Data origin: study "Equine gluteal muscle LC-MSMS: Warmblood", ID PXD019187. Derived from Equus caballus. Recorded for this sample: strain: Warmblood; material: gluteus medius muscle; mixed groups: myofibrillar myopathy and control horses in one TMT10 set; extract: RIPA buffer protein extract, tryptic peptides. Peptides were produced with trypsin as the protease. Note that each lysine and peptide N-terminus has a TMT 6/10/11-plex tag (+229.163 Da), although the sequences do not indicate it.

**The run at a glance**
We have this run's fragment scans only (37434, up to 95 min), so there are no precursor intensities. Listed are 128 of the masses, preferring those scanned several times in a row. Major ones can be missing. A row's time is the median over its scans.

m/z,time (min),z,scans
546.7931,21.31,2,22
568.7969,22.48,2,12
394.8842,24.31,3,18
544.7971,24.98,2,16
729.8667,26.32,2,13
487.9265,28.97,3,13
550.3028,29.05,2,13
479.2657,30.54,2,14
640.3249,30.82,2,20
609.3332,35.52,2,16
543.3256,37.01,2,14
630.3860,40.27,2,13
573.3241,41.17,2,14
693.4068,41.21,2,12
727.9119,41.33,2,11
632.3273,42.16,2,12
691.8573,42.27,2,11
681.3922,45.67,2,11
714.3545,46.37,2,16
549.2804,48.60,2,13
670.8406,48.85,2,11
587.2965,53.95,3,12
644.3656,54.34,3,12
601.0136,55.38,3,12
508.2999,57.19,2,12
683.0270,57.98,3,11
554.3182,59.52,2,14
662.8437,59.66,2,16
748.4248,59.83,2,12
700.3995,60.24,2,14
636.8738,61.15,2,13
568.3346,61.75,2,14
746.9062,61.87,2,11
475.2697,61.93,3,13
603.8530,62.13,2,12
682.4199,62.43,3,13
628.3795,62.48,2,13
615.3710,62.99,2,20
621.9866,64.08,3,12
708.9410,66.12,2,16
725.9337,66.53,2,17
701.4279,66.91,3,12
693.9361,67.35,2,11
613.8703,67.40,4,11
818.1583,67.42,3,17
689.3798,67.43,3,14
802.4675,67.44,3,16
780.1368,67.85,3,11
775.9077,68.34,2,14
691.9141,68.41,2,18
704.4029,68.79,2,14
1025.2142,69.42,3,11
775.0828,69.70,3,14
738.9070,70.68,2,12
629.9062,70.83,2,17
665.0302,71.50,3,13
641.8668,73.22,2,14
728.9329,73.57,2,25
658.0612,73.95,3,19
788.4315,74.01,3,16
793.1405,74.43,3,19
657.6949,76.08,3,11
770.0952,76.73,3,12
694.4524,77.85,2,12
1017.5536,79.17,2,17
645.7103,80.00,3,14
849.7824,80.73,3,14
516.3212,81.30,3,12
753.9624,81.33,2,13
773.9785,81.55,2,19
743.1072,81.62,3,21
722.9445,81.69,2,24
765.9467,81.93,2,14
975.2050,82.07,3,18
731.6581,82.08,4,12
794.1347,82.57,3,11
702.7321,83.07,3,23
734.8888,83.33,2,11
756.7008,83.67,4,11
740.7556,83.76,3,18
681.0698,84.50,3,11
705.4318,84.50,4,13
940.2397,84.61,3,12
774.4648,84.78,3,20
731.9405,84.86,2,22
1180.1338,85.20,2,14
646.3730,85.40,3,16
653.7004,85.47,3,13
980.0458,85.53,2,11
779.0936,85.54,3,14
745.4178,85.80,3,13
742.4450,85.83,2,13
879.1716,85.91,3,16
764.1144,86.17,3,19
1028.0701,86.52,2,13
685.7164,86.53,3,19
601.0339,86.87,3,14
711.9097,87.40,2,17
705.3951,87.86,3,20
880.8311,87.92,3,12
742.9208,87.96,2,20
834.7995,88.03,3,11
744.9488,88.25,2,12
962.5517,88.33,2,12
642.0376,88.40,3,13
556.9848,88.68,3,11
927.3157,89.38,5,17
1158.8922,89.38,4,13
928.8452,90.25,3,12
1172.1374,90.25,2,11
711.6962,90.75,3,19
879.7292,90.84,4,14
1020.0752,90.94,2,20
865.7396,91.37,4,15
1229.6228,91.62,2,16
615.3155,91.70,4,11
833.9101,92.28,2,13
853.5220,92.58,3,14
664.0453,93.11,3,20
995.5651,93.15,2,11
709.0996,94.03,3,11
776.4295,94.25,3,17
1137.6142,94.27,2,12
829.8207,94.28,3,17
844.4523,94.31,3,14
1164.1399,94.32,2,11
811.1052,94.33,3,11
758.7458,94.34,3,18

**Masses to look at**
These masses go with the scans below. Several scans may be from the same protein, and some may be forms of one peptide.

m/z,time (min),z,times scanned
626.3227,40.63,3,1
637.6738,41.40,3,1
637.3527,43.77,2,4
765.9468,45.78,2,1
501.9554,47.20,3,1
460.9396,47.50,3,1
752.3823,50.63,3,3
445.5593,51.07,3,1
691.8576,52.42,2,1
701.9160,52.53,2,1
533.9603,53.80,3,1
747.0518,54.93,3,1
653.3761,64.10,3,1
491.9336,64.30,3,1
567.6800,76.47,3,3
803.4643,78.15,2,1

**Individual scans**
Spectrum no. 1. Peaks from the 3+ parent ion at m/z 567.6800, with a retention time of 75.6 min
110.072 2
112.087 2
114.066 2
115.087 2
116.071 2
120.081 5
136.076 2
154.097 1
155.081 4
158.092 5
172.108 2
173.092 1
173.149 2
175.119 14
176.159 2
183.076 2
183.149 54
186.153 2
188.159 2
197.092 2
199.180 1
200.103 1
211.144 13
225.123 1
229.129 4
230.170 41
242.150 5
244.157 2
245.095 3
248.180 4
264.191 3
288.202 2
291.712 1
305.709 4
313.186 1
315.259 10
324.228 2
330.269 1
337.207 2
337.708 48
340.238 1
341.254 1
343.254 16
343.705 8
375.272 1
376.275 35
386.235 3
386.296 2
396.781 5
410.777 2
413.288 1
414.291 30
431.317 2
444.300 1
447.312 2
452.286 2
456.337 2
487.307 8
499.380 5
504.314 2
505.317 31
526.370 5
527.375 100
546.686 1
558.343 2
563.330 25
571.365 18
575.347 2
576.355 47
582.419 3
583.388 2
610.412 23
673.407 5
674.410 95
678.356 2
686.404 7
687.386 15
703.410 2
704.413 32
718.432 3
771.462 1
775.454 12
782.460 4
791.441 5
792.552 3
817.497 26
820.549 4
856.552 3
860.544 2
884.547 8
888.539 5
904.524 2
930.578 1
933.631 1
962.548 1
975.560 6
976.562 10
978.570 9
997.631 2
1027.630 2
Likeliest peptide: IALM(ox)PLLQAEK
Assignment confidence: high, 99%
From: NADH dehydrogenase [ubiquinone] 1 alpha subcomplex subunit 13 (YJEFN3, A0A9L0SXE6)
Annotated peaks: 527.375: b3 | 674.410: b4 | 183.149: int PL-CO | 576.355: y3 | 230.170: whole tag | 376.275: y1 | 704.413: y4 | 505.317: y2 | 414.291: b2 | 817.497: y5 | 610.412: b4-CH4SO | 343.254: b1 | 687.386: y4-NH3 | 211.144: int PL | 315.259: a1 | 884.547: b6 | 487.307: y2-H2O | 343.705: y4-H2O(2+) | 686.404: y4-H2O | 499.380: a3 | 242.150: int LQ | 820.549: b6-CH4SO | 856.552: a6 | 245.095: int M(ox)P | 324.228: int PLL | 558.343: y3-H2O | 1027.630: y7 | 386.296: a2 | 997.631: b7 | 244.157: y2-H2O(2+) | 172.108: int QA-CO | 452.286: int PLLQ | 771.462: b5 | 930.578: y6 | 200.103: int QA | 933.631: b7-CH4SO | 313.186: int LQA
Apparently also in the isolation window: LIDFGLAR [z=2] - 175.119: y1 | 456.337: b2 | 563.330: y5 | 571.365: b3 | 678.356: y6 | 718.432: b4 | 775.454: b5 | 791.441: y7 | 888.539: b6

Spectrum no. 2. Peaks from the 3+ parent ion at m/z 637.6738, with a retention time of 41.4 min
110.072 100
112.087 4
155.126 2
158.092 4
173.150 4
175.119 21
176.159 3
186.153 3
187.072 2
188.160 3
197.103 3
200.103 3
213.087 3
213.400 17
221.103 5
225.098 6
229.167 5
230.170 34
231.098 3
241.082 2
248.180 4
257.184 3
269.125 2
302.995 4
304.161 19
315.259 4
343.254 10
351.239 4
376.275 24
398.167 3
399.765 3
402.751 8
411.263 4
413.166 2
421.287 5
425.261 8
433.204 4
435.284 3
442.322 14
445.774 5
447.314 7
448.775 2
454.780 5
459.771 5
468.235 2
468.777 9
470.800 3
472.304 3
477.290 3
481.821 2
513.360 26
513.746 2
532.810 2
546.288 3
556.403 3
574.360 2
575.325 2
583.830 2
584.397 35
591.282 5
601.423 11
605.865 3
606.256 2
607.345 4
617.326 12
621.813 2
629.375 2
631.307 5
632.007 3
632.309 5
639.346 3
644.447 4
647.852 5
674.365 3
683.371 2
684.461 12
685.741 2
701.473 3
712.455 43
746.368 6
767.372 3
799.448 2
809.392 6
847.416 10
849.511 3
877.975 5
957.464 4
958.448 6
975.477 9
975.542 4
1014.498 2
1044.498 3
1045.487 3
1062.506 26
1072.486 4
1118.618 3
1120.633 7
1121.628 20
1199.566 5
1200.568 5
Likeliest peptide: LVAAQHSQTEAIEER
Assignment confidence: high, 99%
From: Spectrin alpha, erythrocytic 1 (SPTA1, F6ZK25)
Annotated peaks: 110.072: immonium H | 712.455: b5 | 584.397: b4 | 230.170: whole tag | 513.360: b3 | 1062.506: y9 | 175.119: y1 | 304.161: y2 | 442.322: b2 | 617.326: y5 | 684.461: a5 | 847.416: y7 | 343.254: b1 | 975.477: y8 | 468.777: b7(2+) | 425.261: b6(2+) | 746.368: y6 | 958.448: y8-NH3 | 225.098: int HS | 459.771: b7-H2O(2+) | 591.282: y10-H2O(2+) | 647.852: b10(2+) | 1200.568: y10 isotope | 1199.566: y10 | 433.204: y3 | 112.087: immonium R-NH3 | 315.259: a1 | 957.464: y8-H2O | 158.092: y1-NH3 | 632.007: p-NH3(3+) | 197.103: int HS-CO | 674.365: b11-H2O(2+) | 556.403: a4 | 231.098: int TE | 200.103: int AQ | 1045.487: y9-NH3 | 546.288: y4 | 1044.498: y9-H2O | 849.511: b6 | 213.087: int TE-H2O | 683.371: b11(2+) | 532.810: b8(2+)

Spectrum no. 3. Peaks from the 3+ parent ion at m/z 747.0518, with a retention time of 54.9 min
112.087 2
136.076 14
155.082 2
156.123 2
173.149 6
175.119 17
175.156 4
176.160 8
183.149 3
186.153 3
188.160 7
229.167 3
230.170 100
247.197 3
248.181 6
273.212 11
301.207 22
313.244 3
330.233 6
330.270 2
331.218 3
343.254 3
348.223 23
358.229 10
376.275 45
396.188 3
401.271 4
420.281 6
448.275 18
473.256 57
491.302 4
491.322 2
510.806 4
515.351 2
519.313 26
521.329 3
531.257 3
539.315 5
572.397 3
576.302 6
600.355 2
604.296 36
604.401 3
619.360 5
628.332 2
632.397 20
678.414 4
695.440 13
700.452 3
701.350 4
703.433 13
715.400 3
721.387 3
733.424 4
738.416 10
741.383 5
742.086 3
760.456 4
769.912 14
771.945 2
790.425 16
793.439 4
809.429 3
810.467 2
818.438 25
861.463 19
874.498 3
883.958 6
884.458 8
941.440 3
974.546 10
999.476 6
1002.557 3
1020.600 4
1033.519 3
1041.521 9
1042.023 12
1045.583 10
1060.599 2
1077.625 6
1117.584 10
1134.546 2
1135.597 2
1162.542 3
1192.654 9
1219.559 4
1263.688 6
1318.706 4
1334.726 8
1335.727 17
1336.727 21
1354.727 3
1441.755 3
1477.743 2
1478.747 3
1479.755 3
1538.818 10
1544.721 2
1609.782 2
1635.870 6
Likeliest peptide: QDMPPSGGYGPIDYKR
Assignment confidence: high, 99%
From: NADH dehydrogenase [ubiquinone] 1 alpha subcomplex subunit 13 (YJEFN3, A0A9L0SXE6)
Annotated peaks: 230.170: whole tag | 473.256: b2 | 604.296: b3 | 818.438: y13(2+) | 348.223: y3(2+) | 1336.727: y10-H2O | 175.119: y1 | 136.076: immonium Y | 769.912: y12(2+) | 695.440: y3 | 1538.818: y12 | 358.229: b1 | 884.458: y14(2+) isotope | 1635.870: y13 | 999.476: b8 | 330.233: a1 | 576.302: a3 | 1077.625: y7 | 883.958: y14(2+) | 539.315: y7(2+) | 741.383: p-NH3(3+) | 1219.559: b10 | 701.350: b4 | 678.414: y3-NH3 | 793.439: y4-NH3 | 510.806: y6(2+) | 1020.600: y6 | 1354.727: y10 | 1441.755: y11 | 809.429: y13-H2O(2+) | 396.188: int PPSGG | 1162.542: b9 | 721.387: y11(2+) | 1544.721: b13 | 515.351: y2-NH3 | 810.467: y4 | 112.087: immonium R-NH3 | 1060.599: y7-NH3 | 1134.546: a9

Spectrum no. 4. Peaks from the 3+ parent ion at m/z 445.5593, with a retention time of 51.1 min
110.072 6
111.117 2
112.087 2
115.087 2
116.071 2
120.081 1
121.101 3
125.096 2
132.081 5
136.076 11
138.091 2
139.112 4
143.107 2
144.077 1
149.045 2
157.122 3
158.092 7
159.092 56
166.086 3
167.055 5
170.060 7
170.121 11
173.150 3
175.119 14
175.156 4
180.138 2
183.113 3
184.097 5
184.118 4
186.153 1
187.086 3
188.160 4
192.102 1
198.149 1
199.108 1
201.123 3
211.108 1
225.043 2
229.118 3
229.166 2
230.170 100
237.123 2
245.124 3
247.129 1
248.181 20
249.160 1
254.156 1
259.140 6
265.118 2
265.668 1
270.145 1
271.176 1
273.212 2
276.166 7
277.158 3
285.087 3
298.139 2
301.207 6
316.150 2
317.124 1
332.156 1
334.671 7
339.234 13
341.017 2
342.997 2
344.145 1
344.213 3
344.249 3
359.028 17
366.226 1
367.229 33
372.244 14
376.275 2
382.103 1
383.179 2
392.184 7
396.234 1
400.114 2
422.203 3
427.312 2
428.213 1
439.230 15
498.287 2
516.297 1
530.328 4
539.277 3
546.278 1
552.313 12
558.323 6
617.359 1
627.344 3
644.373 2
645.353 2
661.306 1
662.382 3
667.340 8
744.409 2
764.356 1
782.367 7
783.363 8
Likeliest peptide: HWDDLYTR
Assignment confidence: high, 99%
From: Spectrin alpha, erythrocytic 1 (SPTA1, F6ZK25)
Annotated peaks: 230.170: whole tag | 159.092: immonium W | 367.229: b1 | 439.230: y3 | 175.119: y1 | 339.234: a1 | 552.313: y4 | 136.076: immonium Y | 667.340: y5 | 783.363: b4 | 158.092: y1-NH3 | 392.184: b4(2+) | 334.671: b3(2+) | 276.166: y2 | 782.367: y6 | 259.140: y2-NH3 | 110.072: immonium H | 184.118: b1(2+) | 277.158: b2(2+) | 422.203: y3-NH3 | 201.123: int DL-CO | 229.118: int DL | 383.179: b4-H2O(2+) | 237.123: int YT-CO | 265.118: int YT | 112.087: immonium R-NH3 | 344.145: int DDL | 764.356: y6-H2O

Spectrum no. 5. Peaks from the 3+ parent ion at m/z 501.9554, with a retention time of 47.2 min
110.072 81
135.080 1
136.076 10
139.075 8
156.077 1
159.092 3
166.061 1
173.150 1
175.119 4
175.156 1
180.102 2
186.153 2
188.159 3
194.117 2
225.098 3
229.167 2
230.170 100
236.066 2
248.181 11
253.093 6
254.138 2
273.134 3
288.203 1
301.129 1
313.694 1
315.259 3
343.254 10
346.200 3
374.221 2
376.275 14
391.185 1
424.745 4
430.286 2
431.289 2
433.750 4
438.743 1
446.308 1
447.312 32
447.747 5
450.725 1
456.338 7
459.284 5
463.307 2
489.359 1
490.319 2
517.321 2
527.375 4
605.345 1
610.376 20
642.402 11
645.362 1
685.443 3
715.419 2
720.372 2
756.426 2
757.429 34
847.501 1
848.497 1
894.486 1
Likeliest peptide: LIADDHYAK
Assignment confidence: high, 99%
From: Spectrin alpha, erythrocytic 1 (SPTA1, F6ZK25)
Annotated peaks: 230.170: whole tag | 110.072: immonium H | 757.429: b5 | 447.312: y2 | 610.376: y3 | 376.275: y1 | 642.402: b4 | 136.076: immonium Y | 343.254: b1 | 456.338: b2 | 253.093: int DH | 447.747: b6(2+) | 527.375: b3 | 315.259: a1 | 225.098: int DH-CO | 273.134: int HY-CO | 374.221: y4(2+) | 430.286: y2-NH3 | 301.129: int HY | 894.486: b6 | 438.743: b6-H2O(2+)

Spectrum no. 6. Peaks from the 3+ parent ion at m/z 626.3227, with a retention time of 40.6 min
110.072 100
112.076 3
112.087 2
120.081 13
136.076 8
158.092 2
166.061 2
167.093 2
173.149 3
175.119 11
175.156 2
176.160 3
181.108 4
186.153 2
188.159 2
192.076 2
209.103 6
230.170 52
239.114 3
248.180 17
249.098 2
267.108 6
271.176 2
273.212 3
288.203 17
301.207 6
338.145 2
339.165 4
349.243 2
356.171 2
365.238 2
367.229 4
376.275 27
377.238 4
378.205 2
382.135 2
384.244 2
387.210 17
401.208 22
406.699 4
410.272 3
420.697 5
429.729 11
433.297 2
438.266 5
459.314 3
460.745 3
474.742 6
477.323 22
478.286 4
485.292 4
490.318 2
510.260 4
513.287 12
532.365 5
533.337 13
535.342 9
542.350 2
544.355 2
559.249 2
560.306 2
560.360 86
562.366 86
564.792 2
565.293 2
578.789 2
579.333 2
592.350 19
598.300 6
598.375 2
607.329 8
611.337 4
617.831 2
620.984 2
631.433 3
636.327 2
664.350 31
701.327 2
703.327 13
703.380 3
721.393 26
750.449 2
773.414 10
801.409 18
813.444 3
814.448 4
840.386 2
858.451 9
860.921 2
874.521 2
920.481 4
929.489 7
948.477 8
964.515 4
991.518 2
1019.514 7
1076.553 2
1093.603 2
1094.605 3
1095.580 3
Likeliest peptide: FTEGHFAHEDTK
Assignment confidence: high, 99%
From: Spectrin alpha, erythrocytic 1 (SPTA1, F6ZK25)
Annotated peaks: 110.072: immonium H | 230.170: whole tag | 664.350: b4 | 376.275: y1 | 721.393: y4 | 477.323: y2 | 401.208: b5(2+) | 592.350: y3 | 801.409: b5 | 120.081: immonium F | 429.729: y5(2+) | 773.414: a5 | 858.451: y5 | 948.477: b6 | 607.329: b3 | 1019.514: b7 | 929.489: y6 | 267.108: int HE | 209.103: int AH | 474.742: b6(2+) | 598.300: y8-H2O(2+) | 920.481: a6 | 181.108: int AH-CO | 478.286: b2 | 510.260: b7(2+) | 377.238: b1 | 239.114: int HE-CO | 703.380: y4-H2O | 459.314: y2-H2O | 356.171: int HFA | 382.135: int HED | 249.098: int HE-H2O | 349.243: a1 | 1076.553: y7 | 338.145: int AHE | 578.789: b8(2+) | 579.333: a3 | 991.518: a7

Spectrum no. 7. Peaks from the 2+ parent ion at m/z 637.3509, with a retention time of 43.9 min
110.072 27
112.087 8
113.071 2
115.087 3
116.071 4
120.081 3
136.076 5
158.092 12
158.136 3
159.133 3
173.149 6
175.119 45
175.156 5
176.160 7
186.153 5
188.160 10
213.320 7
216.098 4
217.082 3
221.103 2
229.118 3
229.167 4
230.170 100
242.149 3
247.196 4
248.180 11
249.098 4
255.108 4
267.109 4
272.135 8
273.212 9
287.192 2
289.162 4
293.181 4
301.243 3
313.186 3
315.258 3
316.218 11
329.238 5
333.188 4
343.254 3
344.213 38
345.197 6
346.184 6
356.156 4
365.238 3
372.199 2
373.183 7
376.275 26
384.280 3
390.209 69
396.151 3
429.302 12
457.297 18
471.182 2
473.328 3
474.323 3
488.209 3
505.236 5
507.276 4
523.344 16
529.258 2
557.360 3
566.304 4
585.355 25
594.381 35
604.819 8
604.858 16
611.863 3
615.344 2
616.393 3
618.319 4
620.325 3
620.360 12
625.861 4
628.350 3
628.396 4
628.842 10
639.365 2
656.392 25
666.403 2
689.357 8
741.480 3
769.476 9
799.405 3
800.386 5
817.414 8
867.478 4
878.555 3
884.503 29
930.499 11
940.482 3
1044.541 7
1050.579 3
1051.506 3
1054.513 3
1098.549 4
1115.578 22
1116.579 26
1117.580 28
Likeliest peptide: NIQALDTNR
Assignment confidence: high, 99%
From: Spectrin alpha, erythrocytic 1 (SPTA1, F6ZK25)
Annotated peaks: 230.170: whole tag | 390.209: y3 | 175.119: y1 | 344.213: b1 | 884.503: b6 | 656.392: b4 | 585.355: b3 | 457.297: b2 | 429.302: a2 | 158.092: y1-NH3 | 316.218: a1 | 930.499: y8 | 628.842: p-NH3(2+) | 769.476: b5 | 112.087: immonium R-NH3 | 817.414: y7 | 272.135: y2-NH3 | 689.357: y6 | 373.183: y3-NH3 | 505.236: y4 | 800.386: y7-NH3 | 628.396: a4 | 216.098: int TN | 867.478: b6-NH3 | 289.162: y2 | 618.319: y5 | 488.209: y4-NH3 | 628.350: p-H2O(2+) | 557.360: a3 | 799.405: y7-H2O | 229.118: int LD | 217.082: int DT | 313.186: int IQA | 242.149: int IQ | 741.480: a5 | 639.365: b4-NH3 | 372.199: y3-H2O

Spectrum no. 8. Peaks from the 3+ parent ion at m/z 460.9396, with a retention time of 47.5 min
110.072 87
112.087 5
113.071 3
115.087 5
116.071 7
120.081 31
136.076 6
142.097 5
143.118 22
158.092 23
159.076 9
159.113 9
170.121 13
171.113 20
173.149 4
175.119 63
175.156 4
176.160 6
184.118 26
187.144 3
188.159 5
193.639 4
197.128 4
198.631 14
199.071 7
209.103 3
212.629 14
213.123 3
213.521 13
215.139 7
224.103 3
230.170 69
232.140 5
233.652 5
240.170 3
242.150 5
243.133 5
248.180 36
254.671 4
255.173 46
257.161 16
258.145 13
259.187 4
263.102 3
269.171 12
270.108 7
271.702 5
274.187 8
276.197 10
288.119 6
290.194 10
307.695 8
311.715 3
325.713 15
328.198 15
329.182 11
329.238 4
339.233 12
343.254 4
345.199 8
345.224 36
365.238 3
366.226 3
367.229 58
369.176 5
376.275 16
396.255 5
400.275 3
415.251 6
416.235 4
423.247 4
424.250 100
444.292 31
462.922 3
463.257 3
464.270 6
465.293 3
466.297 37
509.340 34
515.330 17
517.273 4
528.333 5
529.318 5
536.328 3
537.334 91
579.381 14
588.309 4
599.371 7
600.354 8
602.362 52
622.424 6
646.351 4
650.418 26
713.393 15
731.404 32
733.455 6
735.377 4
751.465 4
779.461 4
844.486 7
Likeliest peptide: HGLLESAVAVR
Assignment confidence: high, 99%
From: Spectrin alpha, erythrocytic 1 (SPTA1, F6ZK25)
Annotated peaks: 424.250: b2 | 537.334: b3 | 110.072: immonium H | 230.170: whole tag | 175.119: y1 | 367.229: b1 | 602.362: y6 | 345.224: y3 | 509.340: a3 | 731.404: y7 | 444.292: y4 | 650.418: b4 | 184.118: b1(2+) | 158.092: y1-NH3 | 143.118: int GL-CO | 171.113: int GL | 515.330: y5 | 257.161: y2-NH3 | 328.198: y3-NH3 | 713.393: y7-H2O | 325.713: b4(2+) | 212.629: b2(2+) | 258.145: int SAV | 269.171: b3(2+) | 339.233: a1 | 329.182: int SAVA | 159.076: int SA | 274.187: y2 | 270.108: int ESA-H2O | 844.486: y8 | 215.139: int LE-CO | 622.424: a4 | 288.119: int ESA | 112.087: immonium R-NH3 | 396.255: a2 | 242.150: int AVA | 243.133: int LE | 779.461: b5 | 751.465: a5

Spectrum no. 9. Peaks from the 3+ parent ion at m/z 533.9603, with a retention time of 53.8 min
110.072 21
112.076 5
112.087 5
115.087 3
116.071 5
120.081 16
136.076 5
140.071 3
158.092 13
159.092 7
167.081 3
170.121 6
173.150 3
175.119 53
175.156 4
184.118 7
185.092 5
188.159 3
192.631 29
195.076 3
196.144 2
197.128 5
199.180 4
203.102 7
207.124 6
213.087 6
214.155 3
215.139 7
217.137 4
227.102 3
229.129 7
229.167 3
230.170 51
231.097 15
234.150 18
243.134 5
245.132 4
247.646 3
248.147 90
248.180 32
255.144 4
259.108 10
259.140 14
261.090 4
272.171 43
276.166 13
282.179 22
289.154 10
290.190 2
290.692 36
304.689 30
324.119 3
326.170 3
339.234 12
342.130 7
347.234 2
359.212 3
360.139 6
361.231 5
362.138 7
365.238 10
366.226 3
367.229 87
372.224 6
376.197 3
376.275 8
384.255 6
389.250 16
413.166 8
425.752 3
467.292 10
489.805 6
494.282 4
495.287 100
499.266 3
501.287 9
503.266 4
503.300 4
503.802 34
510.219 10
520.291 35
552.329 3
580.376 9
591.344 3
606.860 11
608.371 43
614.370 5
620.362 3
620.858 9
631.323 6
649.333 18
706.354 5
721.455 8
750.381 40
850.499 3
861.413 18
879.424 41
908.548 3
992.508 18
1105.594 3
Likeliest peptide: HQLLETEMLTR
Assignment confidence: high, 99%
From: Spectrin alpha, erythrocytic 1 (SPTA1, F6ZK25)
Annotated peaks: 495.287: b2 | 248.147: b2(2+) | 367.229: b1 | 175.119: y1 | 230.170: whole tag | 608.371: b3 | 879.424: y7 | 750.381: y6 | 520.291: y4 | 304.689: b3(2+) | 110.072: immonium H | 649.333: y5 | 861.413: y7-H2O | 992.508: y8 | 389.250: y3 | 231.097: int ET | 259.140: y2-NH3 | 158.092: y1-NH3 | 276.166: y2 | 339.234: a1 | 467.292: a2 | 580.376: a3 | 721.455: b4 | 362.138: int TEM | 215.139: int LT | 342.130: int ETE-H2O | 184.118: b1(2+) | 203.102: int ET-CO | 360.139: int ETE | 631.323: y5-H2O | 372.224: y3-NH3 | 213.087: int ET-H2O | 112.087: immonium R-NH3 | 243.134: int LE | 197.128: int LT-H2O | 361.231: b4(2+) | 245.132: int ML | 217.137: int ML-CO | 503.266: y4-NH3 | 261.090: int EM | 850.499: b5 | 425.752: b5(2+) | 1105.594: y9 | 591.344: b3-NH3

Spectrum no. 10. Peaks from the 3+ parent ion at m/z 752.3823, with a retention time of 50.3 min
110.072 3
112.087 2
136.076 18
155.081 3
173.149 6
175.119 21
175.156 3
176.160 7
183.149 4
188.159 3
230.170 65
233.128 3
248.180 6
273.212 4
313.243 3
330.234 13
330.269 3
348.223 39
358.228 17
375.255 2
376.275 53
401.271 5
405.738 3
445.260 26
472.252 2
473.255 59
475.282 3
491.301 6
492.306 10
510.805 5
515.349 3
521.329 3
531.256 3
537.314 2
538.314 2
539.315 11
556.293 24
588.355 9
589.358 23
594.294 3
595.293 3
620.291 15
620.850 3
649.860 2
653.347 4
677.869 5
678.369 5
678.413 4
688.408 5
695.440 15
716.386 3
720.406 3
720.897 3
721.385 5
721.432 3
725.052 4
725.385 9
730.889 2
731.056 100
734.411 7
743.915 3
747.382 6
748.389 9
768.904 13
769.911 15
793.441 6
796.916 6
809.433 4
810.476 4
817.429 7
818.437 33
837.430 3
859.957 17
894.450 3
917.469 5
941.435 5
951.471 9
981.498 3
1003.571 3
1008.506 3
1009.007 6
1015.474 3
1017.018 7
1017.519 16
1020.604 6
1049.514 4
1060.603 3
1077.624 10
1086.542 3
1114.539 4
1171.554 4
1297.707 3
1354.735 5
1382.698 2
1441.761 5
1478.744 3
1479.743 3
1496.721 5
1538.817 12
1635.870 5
Relative to scan 3, the neutral mass is about 15.99 Da heavier. The peaks in common include scan 3's y7(2+), y10, y11, y11(2+), y12, y12(2+), y13 and y13(2+). Moved by the same mass: scan 3's b3 to 620.291, b8 to 1015.474.
Likeliest peptide: QDM(ox)PPSGGYGPIDYKR
Assignment confidence: high, 99%
From: NADH dehydrogenase [ubiquinone] 1 alpha subcomplex subunit 13 (YJEFN3, A0A9L0SXE6)
Annotated peaks: 731.056: p-CH4SO(3+) | 230.170: whole tag | 473.255: b2 | 348.223: y3(2+) | 818.437: y13(2+) | 445.260: a2 | 556.293: b3-CH4SO | 175.119: y1 | 136.076: immonium Y | 358.228: b1 | 695.440: y3 | 769.911: y12(2+) | 620.291: b3 | 330.234: a1 | 1538.817: y12 | 539.315: y7(2+) | 1077.624: y7 | 951.471: b8-CH4SO | 1020.604: y6 | 793.441: y4-NH3 | 1441.761: y11 | 721.385: y11(2+) | 1496.721: b13-CH4SO | 678.369: y10(2+) isotope | 510.805: y6(2+) | 1354.735: y10 | 677.869: y10(2+) | 1635.870: y13 | 678.413: y3-NH3 | 1171.554: b10-CH4SO | 653.347: b4-CH4SO | 809.433: y13-H2O(2+) | 1114.539: b9-CH4SO | 1060.603: y7-NH3 | 1003.571: y6-NH3 | 155.081: int GP | 837.430: b6-CH4SO | 515.349: y2-NH3 | 405.738: y4(2+) | 1015.474: b8 | 894.450: b7-CH4SO | 1297.707: y9 | 521.329: int YK | 620.850: y8(2+) | 112.087: immonium R-NH3

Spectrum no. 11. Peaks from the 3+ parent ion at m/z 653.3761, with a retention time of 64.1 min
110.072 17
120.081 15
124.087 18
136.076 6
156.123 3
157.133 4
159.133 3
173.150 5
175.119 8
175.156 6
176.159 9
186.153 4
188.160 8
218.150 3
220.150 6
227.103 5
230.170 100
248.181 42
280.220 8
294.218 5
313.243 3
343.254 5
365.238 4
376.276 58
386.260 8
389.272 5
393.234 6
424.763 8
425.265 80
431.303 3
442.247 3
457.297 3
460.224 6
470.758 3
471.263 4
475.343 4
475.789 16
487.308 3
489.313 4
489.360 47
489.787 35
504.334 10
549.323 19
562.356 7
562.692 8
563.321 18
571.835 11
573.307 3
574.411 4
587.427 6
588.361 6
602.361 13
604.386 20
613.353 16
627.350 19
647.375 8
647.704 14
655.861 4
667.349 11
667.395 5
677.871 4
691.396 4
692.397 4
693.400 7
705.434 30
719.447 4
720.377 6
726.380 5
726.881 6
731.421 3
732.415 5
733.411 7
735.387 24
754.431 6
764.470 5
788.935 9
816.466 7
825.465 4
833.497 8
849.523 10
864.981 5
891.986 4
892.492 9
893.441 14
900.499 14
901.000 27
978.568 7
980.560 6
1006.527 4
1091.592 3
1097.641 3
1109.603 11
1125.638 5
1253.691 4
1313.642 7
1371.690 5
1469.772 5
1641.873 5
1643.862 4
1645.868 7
Likeliest peptide: KFDEFQTDLK
Assignment confidence: high, 99%
From: Spectrin alpha, erythrocytic 1 (SPTA1, F6ZK25)
Annotated peaks: 230.170: whole tag | 425.265: b3(2+) | 376.276: y1 | 489.360: y2 | 489.787: b4(2+) | 705.434: y4 | 735.387: b8(2+) | 604.386: y3 | 627.350: b6(2+) | 563.321: b5(2+) | 120.081: immonium F | 647.704: p-NH3(3+) | 1109.603: y7 | 849.523: b3 | 647.375: p-H2O(3+) | 833.497: y5 | 978.568: b4 | 816.466: y5-NH3 | 980.560: y6 | 587.427: b1 | 726.881: b8-H2O(2+) isotope | 1125.638: b5 | 1469.772: b8 | 1371.690: y9 | 726.380: b8-H2O(2+) | 294.218: b1(2+) | 677.871: b7(2+) | 1253.691: b6 | 1097.641: a5 | 1091.592: y7-H2O

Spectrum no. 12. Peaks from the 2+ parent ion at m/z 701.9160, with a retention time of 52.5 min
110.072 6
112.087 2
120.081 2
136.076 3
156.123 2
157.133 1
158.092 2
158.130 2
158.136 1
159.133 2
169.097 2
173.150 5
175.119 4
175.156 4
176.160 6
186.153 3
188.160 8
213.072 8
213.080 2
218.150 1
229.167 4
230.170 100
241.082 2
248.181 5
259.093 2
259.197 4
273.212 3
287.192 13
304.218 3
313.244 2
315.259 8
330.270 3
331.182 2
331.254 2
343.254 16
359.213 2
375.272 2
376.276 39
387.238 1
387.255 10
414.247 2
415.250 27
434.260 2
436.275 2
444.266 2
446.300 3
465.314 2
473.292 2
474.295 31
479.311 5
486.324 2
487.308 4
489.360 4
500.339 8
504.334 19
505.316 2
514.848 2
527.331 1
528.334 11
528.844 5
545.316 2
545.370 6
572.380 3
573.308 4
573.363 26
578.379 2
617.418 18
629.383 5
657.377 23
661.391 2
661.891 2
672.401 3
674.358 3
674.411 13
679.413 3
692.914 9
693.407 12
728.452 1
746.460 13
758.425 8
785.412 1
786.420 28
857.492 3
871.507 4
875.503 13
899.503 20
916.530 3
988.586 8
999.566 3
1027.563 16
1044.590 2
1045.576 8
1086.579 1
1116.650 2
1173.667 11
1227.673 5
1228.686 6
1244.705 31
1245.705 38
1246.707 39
Likeliest peptide: GQLEELQK
Assignment confidence: high, 99%
From: Spectrin alpha, erythrocytic 1 (SPTA1, F6ZK25)
Annotated peaks: 230.170: whole tag | 376.276: y1 | 786.420: b5 | 415.250: b2 | 657.377: b4 | 899.503: b6 | 504.334: y2 | 617.418: y3 | 1027.563: b7 | 875.503: y5 | 746.460: y4 | 287.192: b1 | 693.407: p-NH3(2+) | 528.334: b3 | 387.255: a2 | 692.914: p-H2O(2+) | 500.339: a3 | 758.425: a5 | 988.586: y6 | 629.383: a4 | 487.308: y2-NH3 | 871.507: a6 | 259.197: a1 | 999.566: a7 | 857.492: y5-H2O | 1116.650: y7 | 486.324: y2-H2O | 728.452: y4-H2O

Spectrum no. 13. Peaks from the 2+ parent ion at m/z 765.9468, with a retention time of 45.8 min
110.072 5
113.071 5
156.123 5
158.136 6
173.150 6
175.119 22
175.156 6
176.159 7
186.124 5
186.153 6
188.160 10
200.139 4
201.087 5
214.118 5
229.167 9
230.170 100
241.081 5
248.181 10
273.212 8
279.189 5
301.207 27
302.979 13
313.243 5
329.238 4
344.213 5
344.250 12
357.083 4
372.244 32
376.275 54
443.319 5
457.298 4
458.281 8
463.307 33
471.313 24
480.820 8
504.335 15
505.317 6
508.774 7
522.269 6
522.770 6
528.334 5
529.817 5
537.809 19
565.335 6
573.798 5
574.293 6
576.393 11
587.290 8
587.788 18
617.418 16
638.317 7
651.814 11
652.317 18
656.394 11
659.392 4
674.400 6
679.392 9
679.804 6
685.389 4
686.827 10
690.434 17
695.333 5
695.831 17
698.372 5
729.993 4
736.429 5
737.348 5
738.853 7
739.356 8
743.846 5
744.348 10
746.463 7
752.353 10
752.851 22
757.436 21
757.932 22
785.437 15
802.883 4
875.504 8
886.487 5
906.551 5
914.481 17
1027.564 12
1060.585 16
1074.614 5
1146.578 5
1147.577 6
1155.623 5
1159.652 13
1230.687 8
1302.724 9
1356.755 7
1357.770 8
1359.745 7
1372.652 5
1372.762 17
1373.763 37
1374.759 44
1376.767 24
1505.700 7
Likeliest peptide: AAVGQEEIQK
Assignment confidence: high, 99%
From: Spectrin alpha, erythrocytic 1 (SPTA1, F6ZK25)
Annotated peaks: 230.170: whole tag | 376.275: y1 | 372.244: b2 | 301.207: b1 | 471.313: b3 | 757.932: p-NH3(2+) isotope | 757.436: p-NH3(2+) | 914.481: b7 | 1060.585: y7 | 617.418: y3 | 504.335: y2 | 785.437: b6 | 1159.652: y8 | 344.250: a2 | 1027.564: b8 | 656.394: b5 | 1230.687: y9 | 875.504: y5 | 273.212: a1 | 746.463: y4 | 1155.623: b9 | 886.487: a7 | 443.319: a3 | 528.334: b4

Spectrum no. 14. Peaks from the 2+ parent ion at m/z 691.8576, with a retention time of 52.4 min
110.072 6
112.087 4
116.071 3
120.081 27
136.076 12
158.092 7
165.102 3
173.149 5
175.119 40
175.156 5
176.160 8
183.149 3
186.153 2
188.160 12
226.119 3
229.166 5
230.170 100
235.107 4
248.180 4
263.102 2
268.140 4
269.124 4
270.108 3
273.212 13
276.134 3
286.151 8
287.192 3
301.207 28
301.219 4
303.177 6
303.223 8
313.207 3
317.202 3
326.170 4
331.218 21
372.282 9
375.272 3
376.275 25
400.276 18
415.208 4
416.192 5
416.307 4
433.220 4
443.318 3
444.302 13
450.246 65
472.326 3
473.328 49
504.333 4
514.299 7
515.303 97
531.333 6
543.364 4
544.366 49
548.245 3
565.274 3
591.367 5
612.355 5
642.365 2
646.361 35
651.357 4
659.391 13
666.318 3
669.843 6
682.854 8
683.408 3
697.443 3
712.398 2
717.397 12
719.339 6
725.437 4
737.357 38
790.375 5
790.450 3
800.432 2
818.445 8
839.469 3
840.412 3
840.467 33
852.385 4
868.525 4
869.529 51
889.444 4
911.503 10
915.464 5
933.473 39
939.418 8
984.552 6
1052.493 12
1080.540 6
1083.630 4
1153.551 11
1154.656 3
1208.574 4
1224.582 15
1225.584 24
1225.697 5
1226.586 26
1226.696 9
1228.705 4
Likeliest peptide: TLSDATDFQR
Assignment confidence: high, 99%
From: Spectrin alpha, erythrocytic 1 (SPTA1, F6ZK25)
Annotated peaks: 230.170: whole tag | 450.246: y3 | 175.119: y1 | 933.473: b7 | 737.357: y6 | 646.361: b4 | 120.081: immonium F | 331.218: b1 | 444.302: b2 | 1052.493: y9 | 717.397: b5 | 303.223: a1 | 682.854: p-H2O(2+) | 939.418: y8 | 286.151: y2-NH3 | 818.445: b6 | 158.092: y1-NH3 | 1080.540: b8 | 531.333: b3 | 303.177: y2 | 915.464: b7-H2O | 112.087: immonium R-NH3 | 416.307: a2 | 433.220: y3-NH3 | 852.385: y7 | 565.274: y4 | 548.245: y4-NH3 | 666.318: y5 | 790.450: a6 | 800.432: b6-H2O
Apparently also in the isolation window: AVDPIDAPK [z=2] - 376.275: y1 | 400.276: b2 | 473.328: y2 | 515.303: b3 | 544.366: y3 | 612.355: b4 | 659.391: y4 | 725.437: b5 | 840.467: b6 | 869.529: y6 | 911.503: b7 | 984.552: y7 | 1083.630: y8

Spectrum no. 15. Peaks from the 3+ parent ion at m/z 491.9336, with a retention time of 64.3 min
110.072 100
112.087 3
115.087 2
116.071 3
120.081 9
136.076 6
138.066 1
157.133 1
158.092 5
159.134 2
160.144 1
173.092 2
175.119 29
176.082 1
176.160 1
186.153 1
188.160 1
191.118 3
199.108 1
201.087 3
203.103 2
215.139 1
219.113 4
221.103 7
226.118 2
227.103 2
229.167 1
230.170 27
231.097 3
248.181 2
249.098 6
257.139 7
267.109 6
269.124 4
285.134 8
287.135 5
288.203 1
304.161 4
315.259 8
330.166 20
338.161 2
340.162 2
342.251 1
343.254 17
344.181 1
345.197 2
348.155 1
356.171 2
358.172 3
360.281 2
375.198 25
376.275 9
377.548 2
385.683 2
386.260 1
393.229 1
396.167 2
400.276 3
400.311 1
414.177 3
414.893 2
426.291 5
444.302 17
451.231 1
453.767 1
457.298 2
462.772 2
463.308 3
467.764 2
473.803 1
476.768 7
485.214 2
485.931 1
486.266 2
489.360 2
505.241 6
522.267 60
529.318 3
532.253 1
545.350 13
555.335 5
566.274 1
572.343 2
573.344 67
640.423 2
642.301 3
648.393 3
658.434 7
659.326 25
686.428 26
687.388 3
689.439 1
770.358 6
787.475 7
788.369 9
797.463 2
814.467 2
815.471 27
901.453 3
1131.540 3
Likeliest peptide: ITELEHFAER
Assignment confidence: high, 99%
From: Spectrin alpha, erythrocytic 1 (SPTA1, F6ZK25)
Annotated peaks: 110.072: immonium H | 573.344: b3 | 522.267: y4 | 175.119: y1 | 815.471: b5 | 230.170: whole tag | 686.428: b4 | 659.326: y5 | 375.198: y3 | 330.166: y5(2+) | 444.302: b2 | 343.254: b1 | 545.350: a3 | 788.369: y6 | 120.081: immonium F | 285.134: int HF | 315.259: a1 | 787.475: a5 | 476.768: b6(2+) | 658.434: a4 | 257.139: int HF-CO | 249.098: int EH-H2O | 505.241: y4-NH3 | 267.109: int EH | 770.358: y6-H2O | 158.092: y1-NH3 | 287.135: y2-NH3 | 555.335: b3-H2O | 426.291: b2-H2O | 219.113: int FA | 304.161: y2 | 231.097: int TE | 901.453: y7 | 201.087: int AE | 1131.540: y9 | 358.172: y3-NH3 | 191.118: int FA-CO | 642.301: y5-NH3 | 414.177: int EHF | 112.087: immonium R-NH3 | 173.092: int AE-CO | 396.167: int EHF-H2O | 385.683: y6-H2O(2+) | 203.103: int TE-CO | 467.764: b6-H2O(2+) | 356.171: int HFA | 486.266: p-H2O(3+) isotope | 797.463: b5-H2O | 485.214: int EHFA | 348.155: int FAE | 451.231: y7(2+) | 566.274: y9(2+) | 485.931: p-H2O(3+) | 344.181: int TEL

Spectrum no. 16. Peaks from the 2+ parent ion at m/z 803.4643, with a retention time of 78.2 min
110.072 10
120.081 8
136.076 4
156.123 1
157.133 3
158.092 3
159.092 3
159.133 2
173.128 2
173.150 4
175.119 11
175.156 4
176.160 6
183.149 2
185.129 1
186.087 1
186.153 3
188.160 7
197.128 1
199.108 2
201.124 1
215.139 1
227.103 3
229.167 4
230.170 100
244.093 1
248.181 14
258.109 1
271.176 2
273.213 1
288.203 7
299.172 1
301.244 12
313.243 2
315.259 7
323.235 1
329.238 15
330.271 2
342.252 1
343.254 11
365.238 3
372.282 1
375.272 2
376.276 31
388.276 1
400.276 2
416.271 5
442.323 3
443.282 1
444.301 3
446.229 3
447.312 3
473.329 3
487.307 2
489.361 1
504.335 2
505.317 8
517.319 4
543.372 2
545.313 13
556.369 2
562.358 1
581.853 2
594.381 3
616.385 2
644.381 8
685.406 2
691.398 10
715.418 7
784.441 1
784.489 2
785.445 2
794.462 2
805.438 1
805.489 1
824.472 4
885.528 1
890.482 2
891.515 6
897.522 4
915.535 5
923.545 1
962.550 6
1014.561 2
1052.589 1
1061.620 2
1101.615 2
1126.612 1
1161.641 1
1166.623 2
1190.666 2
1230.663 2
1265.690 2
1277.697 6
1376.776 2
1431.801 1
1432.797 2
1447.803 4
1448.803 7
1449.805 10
Likeliest peptide: VSEVASLWEK
Assignment confidence: high, 99%
From: Spectrin alpha, erythrocytic 1 (SPTA1, F6ZK25)
Annotated peaks: 230.170: whole tag | 376.276: y1 | 329.238: b1 | 545.313: b3 | 301.244: a1 | 691.398: y3 | 505.317: y2 | 644.381: b4 | 715.418: b5 | 891.515: y5 | 1277.697: y9 | 962.550: y6 | 416.271: b2 | 915.535: b7 | 517.319: a3 | 897.522: b7-H2O | 159.092: immonium W | 1230.663: b9 | 1061.620: y7 | 616.385: a4 | 794.462: p-H2O(2+) | 1101.615: b8 | 487.307: y2-H2O | 1190.666: y8 | 784.441: b6-H2O | 388.276: a2

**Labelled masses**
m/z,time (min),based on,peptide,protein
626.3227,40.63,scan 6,FTEGHFAHEDTK,SPTA1
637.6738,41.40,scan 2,LVAAQHSQTEAIEER,SPTA1
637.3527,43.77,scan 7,NIQALDTNR,SPTA1
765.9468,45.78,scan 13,AAVGQEEIQK,SPTA1
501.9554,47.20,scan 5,LIADDHYAK,SPTA1
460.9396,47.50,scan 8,HGLLESAVAVR,SPTA1
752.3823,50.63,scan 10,QDM(ox)PPSGGYGPIDYKR,YJEFN3
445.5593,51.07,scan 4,HWDDLYTR,SPTA1
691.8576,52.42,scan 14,TLSDATDFQR,SPTA1
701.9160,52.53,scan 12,GQLEELQK,SPTA1
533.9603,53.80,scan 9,HQLLETEMLTR,SPTA1
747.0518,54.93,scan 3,QDMPPSGGYGPIDYKR,YJEFN3
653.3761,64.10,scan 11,KFDEFQTDLK,SPTA1
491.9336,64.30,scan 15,ITELEHFAER,SPTA1
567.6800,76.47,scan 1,IALM(ox)PLLQAEK,YJEFN3
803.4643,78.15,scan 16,VSEVASLWEK,SPTA1

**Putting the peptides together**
- Scans 1, 3 and 10: 2 peptides of NADH dehydrogenase [ubiquinone] 1 alpha subcomplex subunit 13 (YJEFN3, A0A9L0SXE6). These scans cover residues 8-23 and 69-79 of its 371 residues.
- Scans 2, 4, 5, 6, 7, 8, 9, 11, 12, 13, 14, 15 and 16: 13 peptides of Spectrin alpha, erythrocytic 1 (SPTA1, F6ZK25). These scans cover residues 110-121, 250-259, 345-353, 653-662, 720-730, 1110-1119, 1441-1459, 1571-1586, 1640-1650, 1774-1783 and 1984-1998 of its 2320 residues.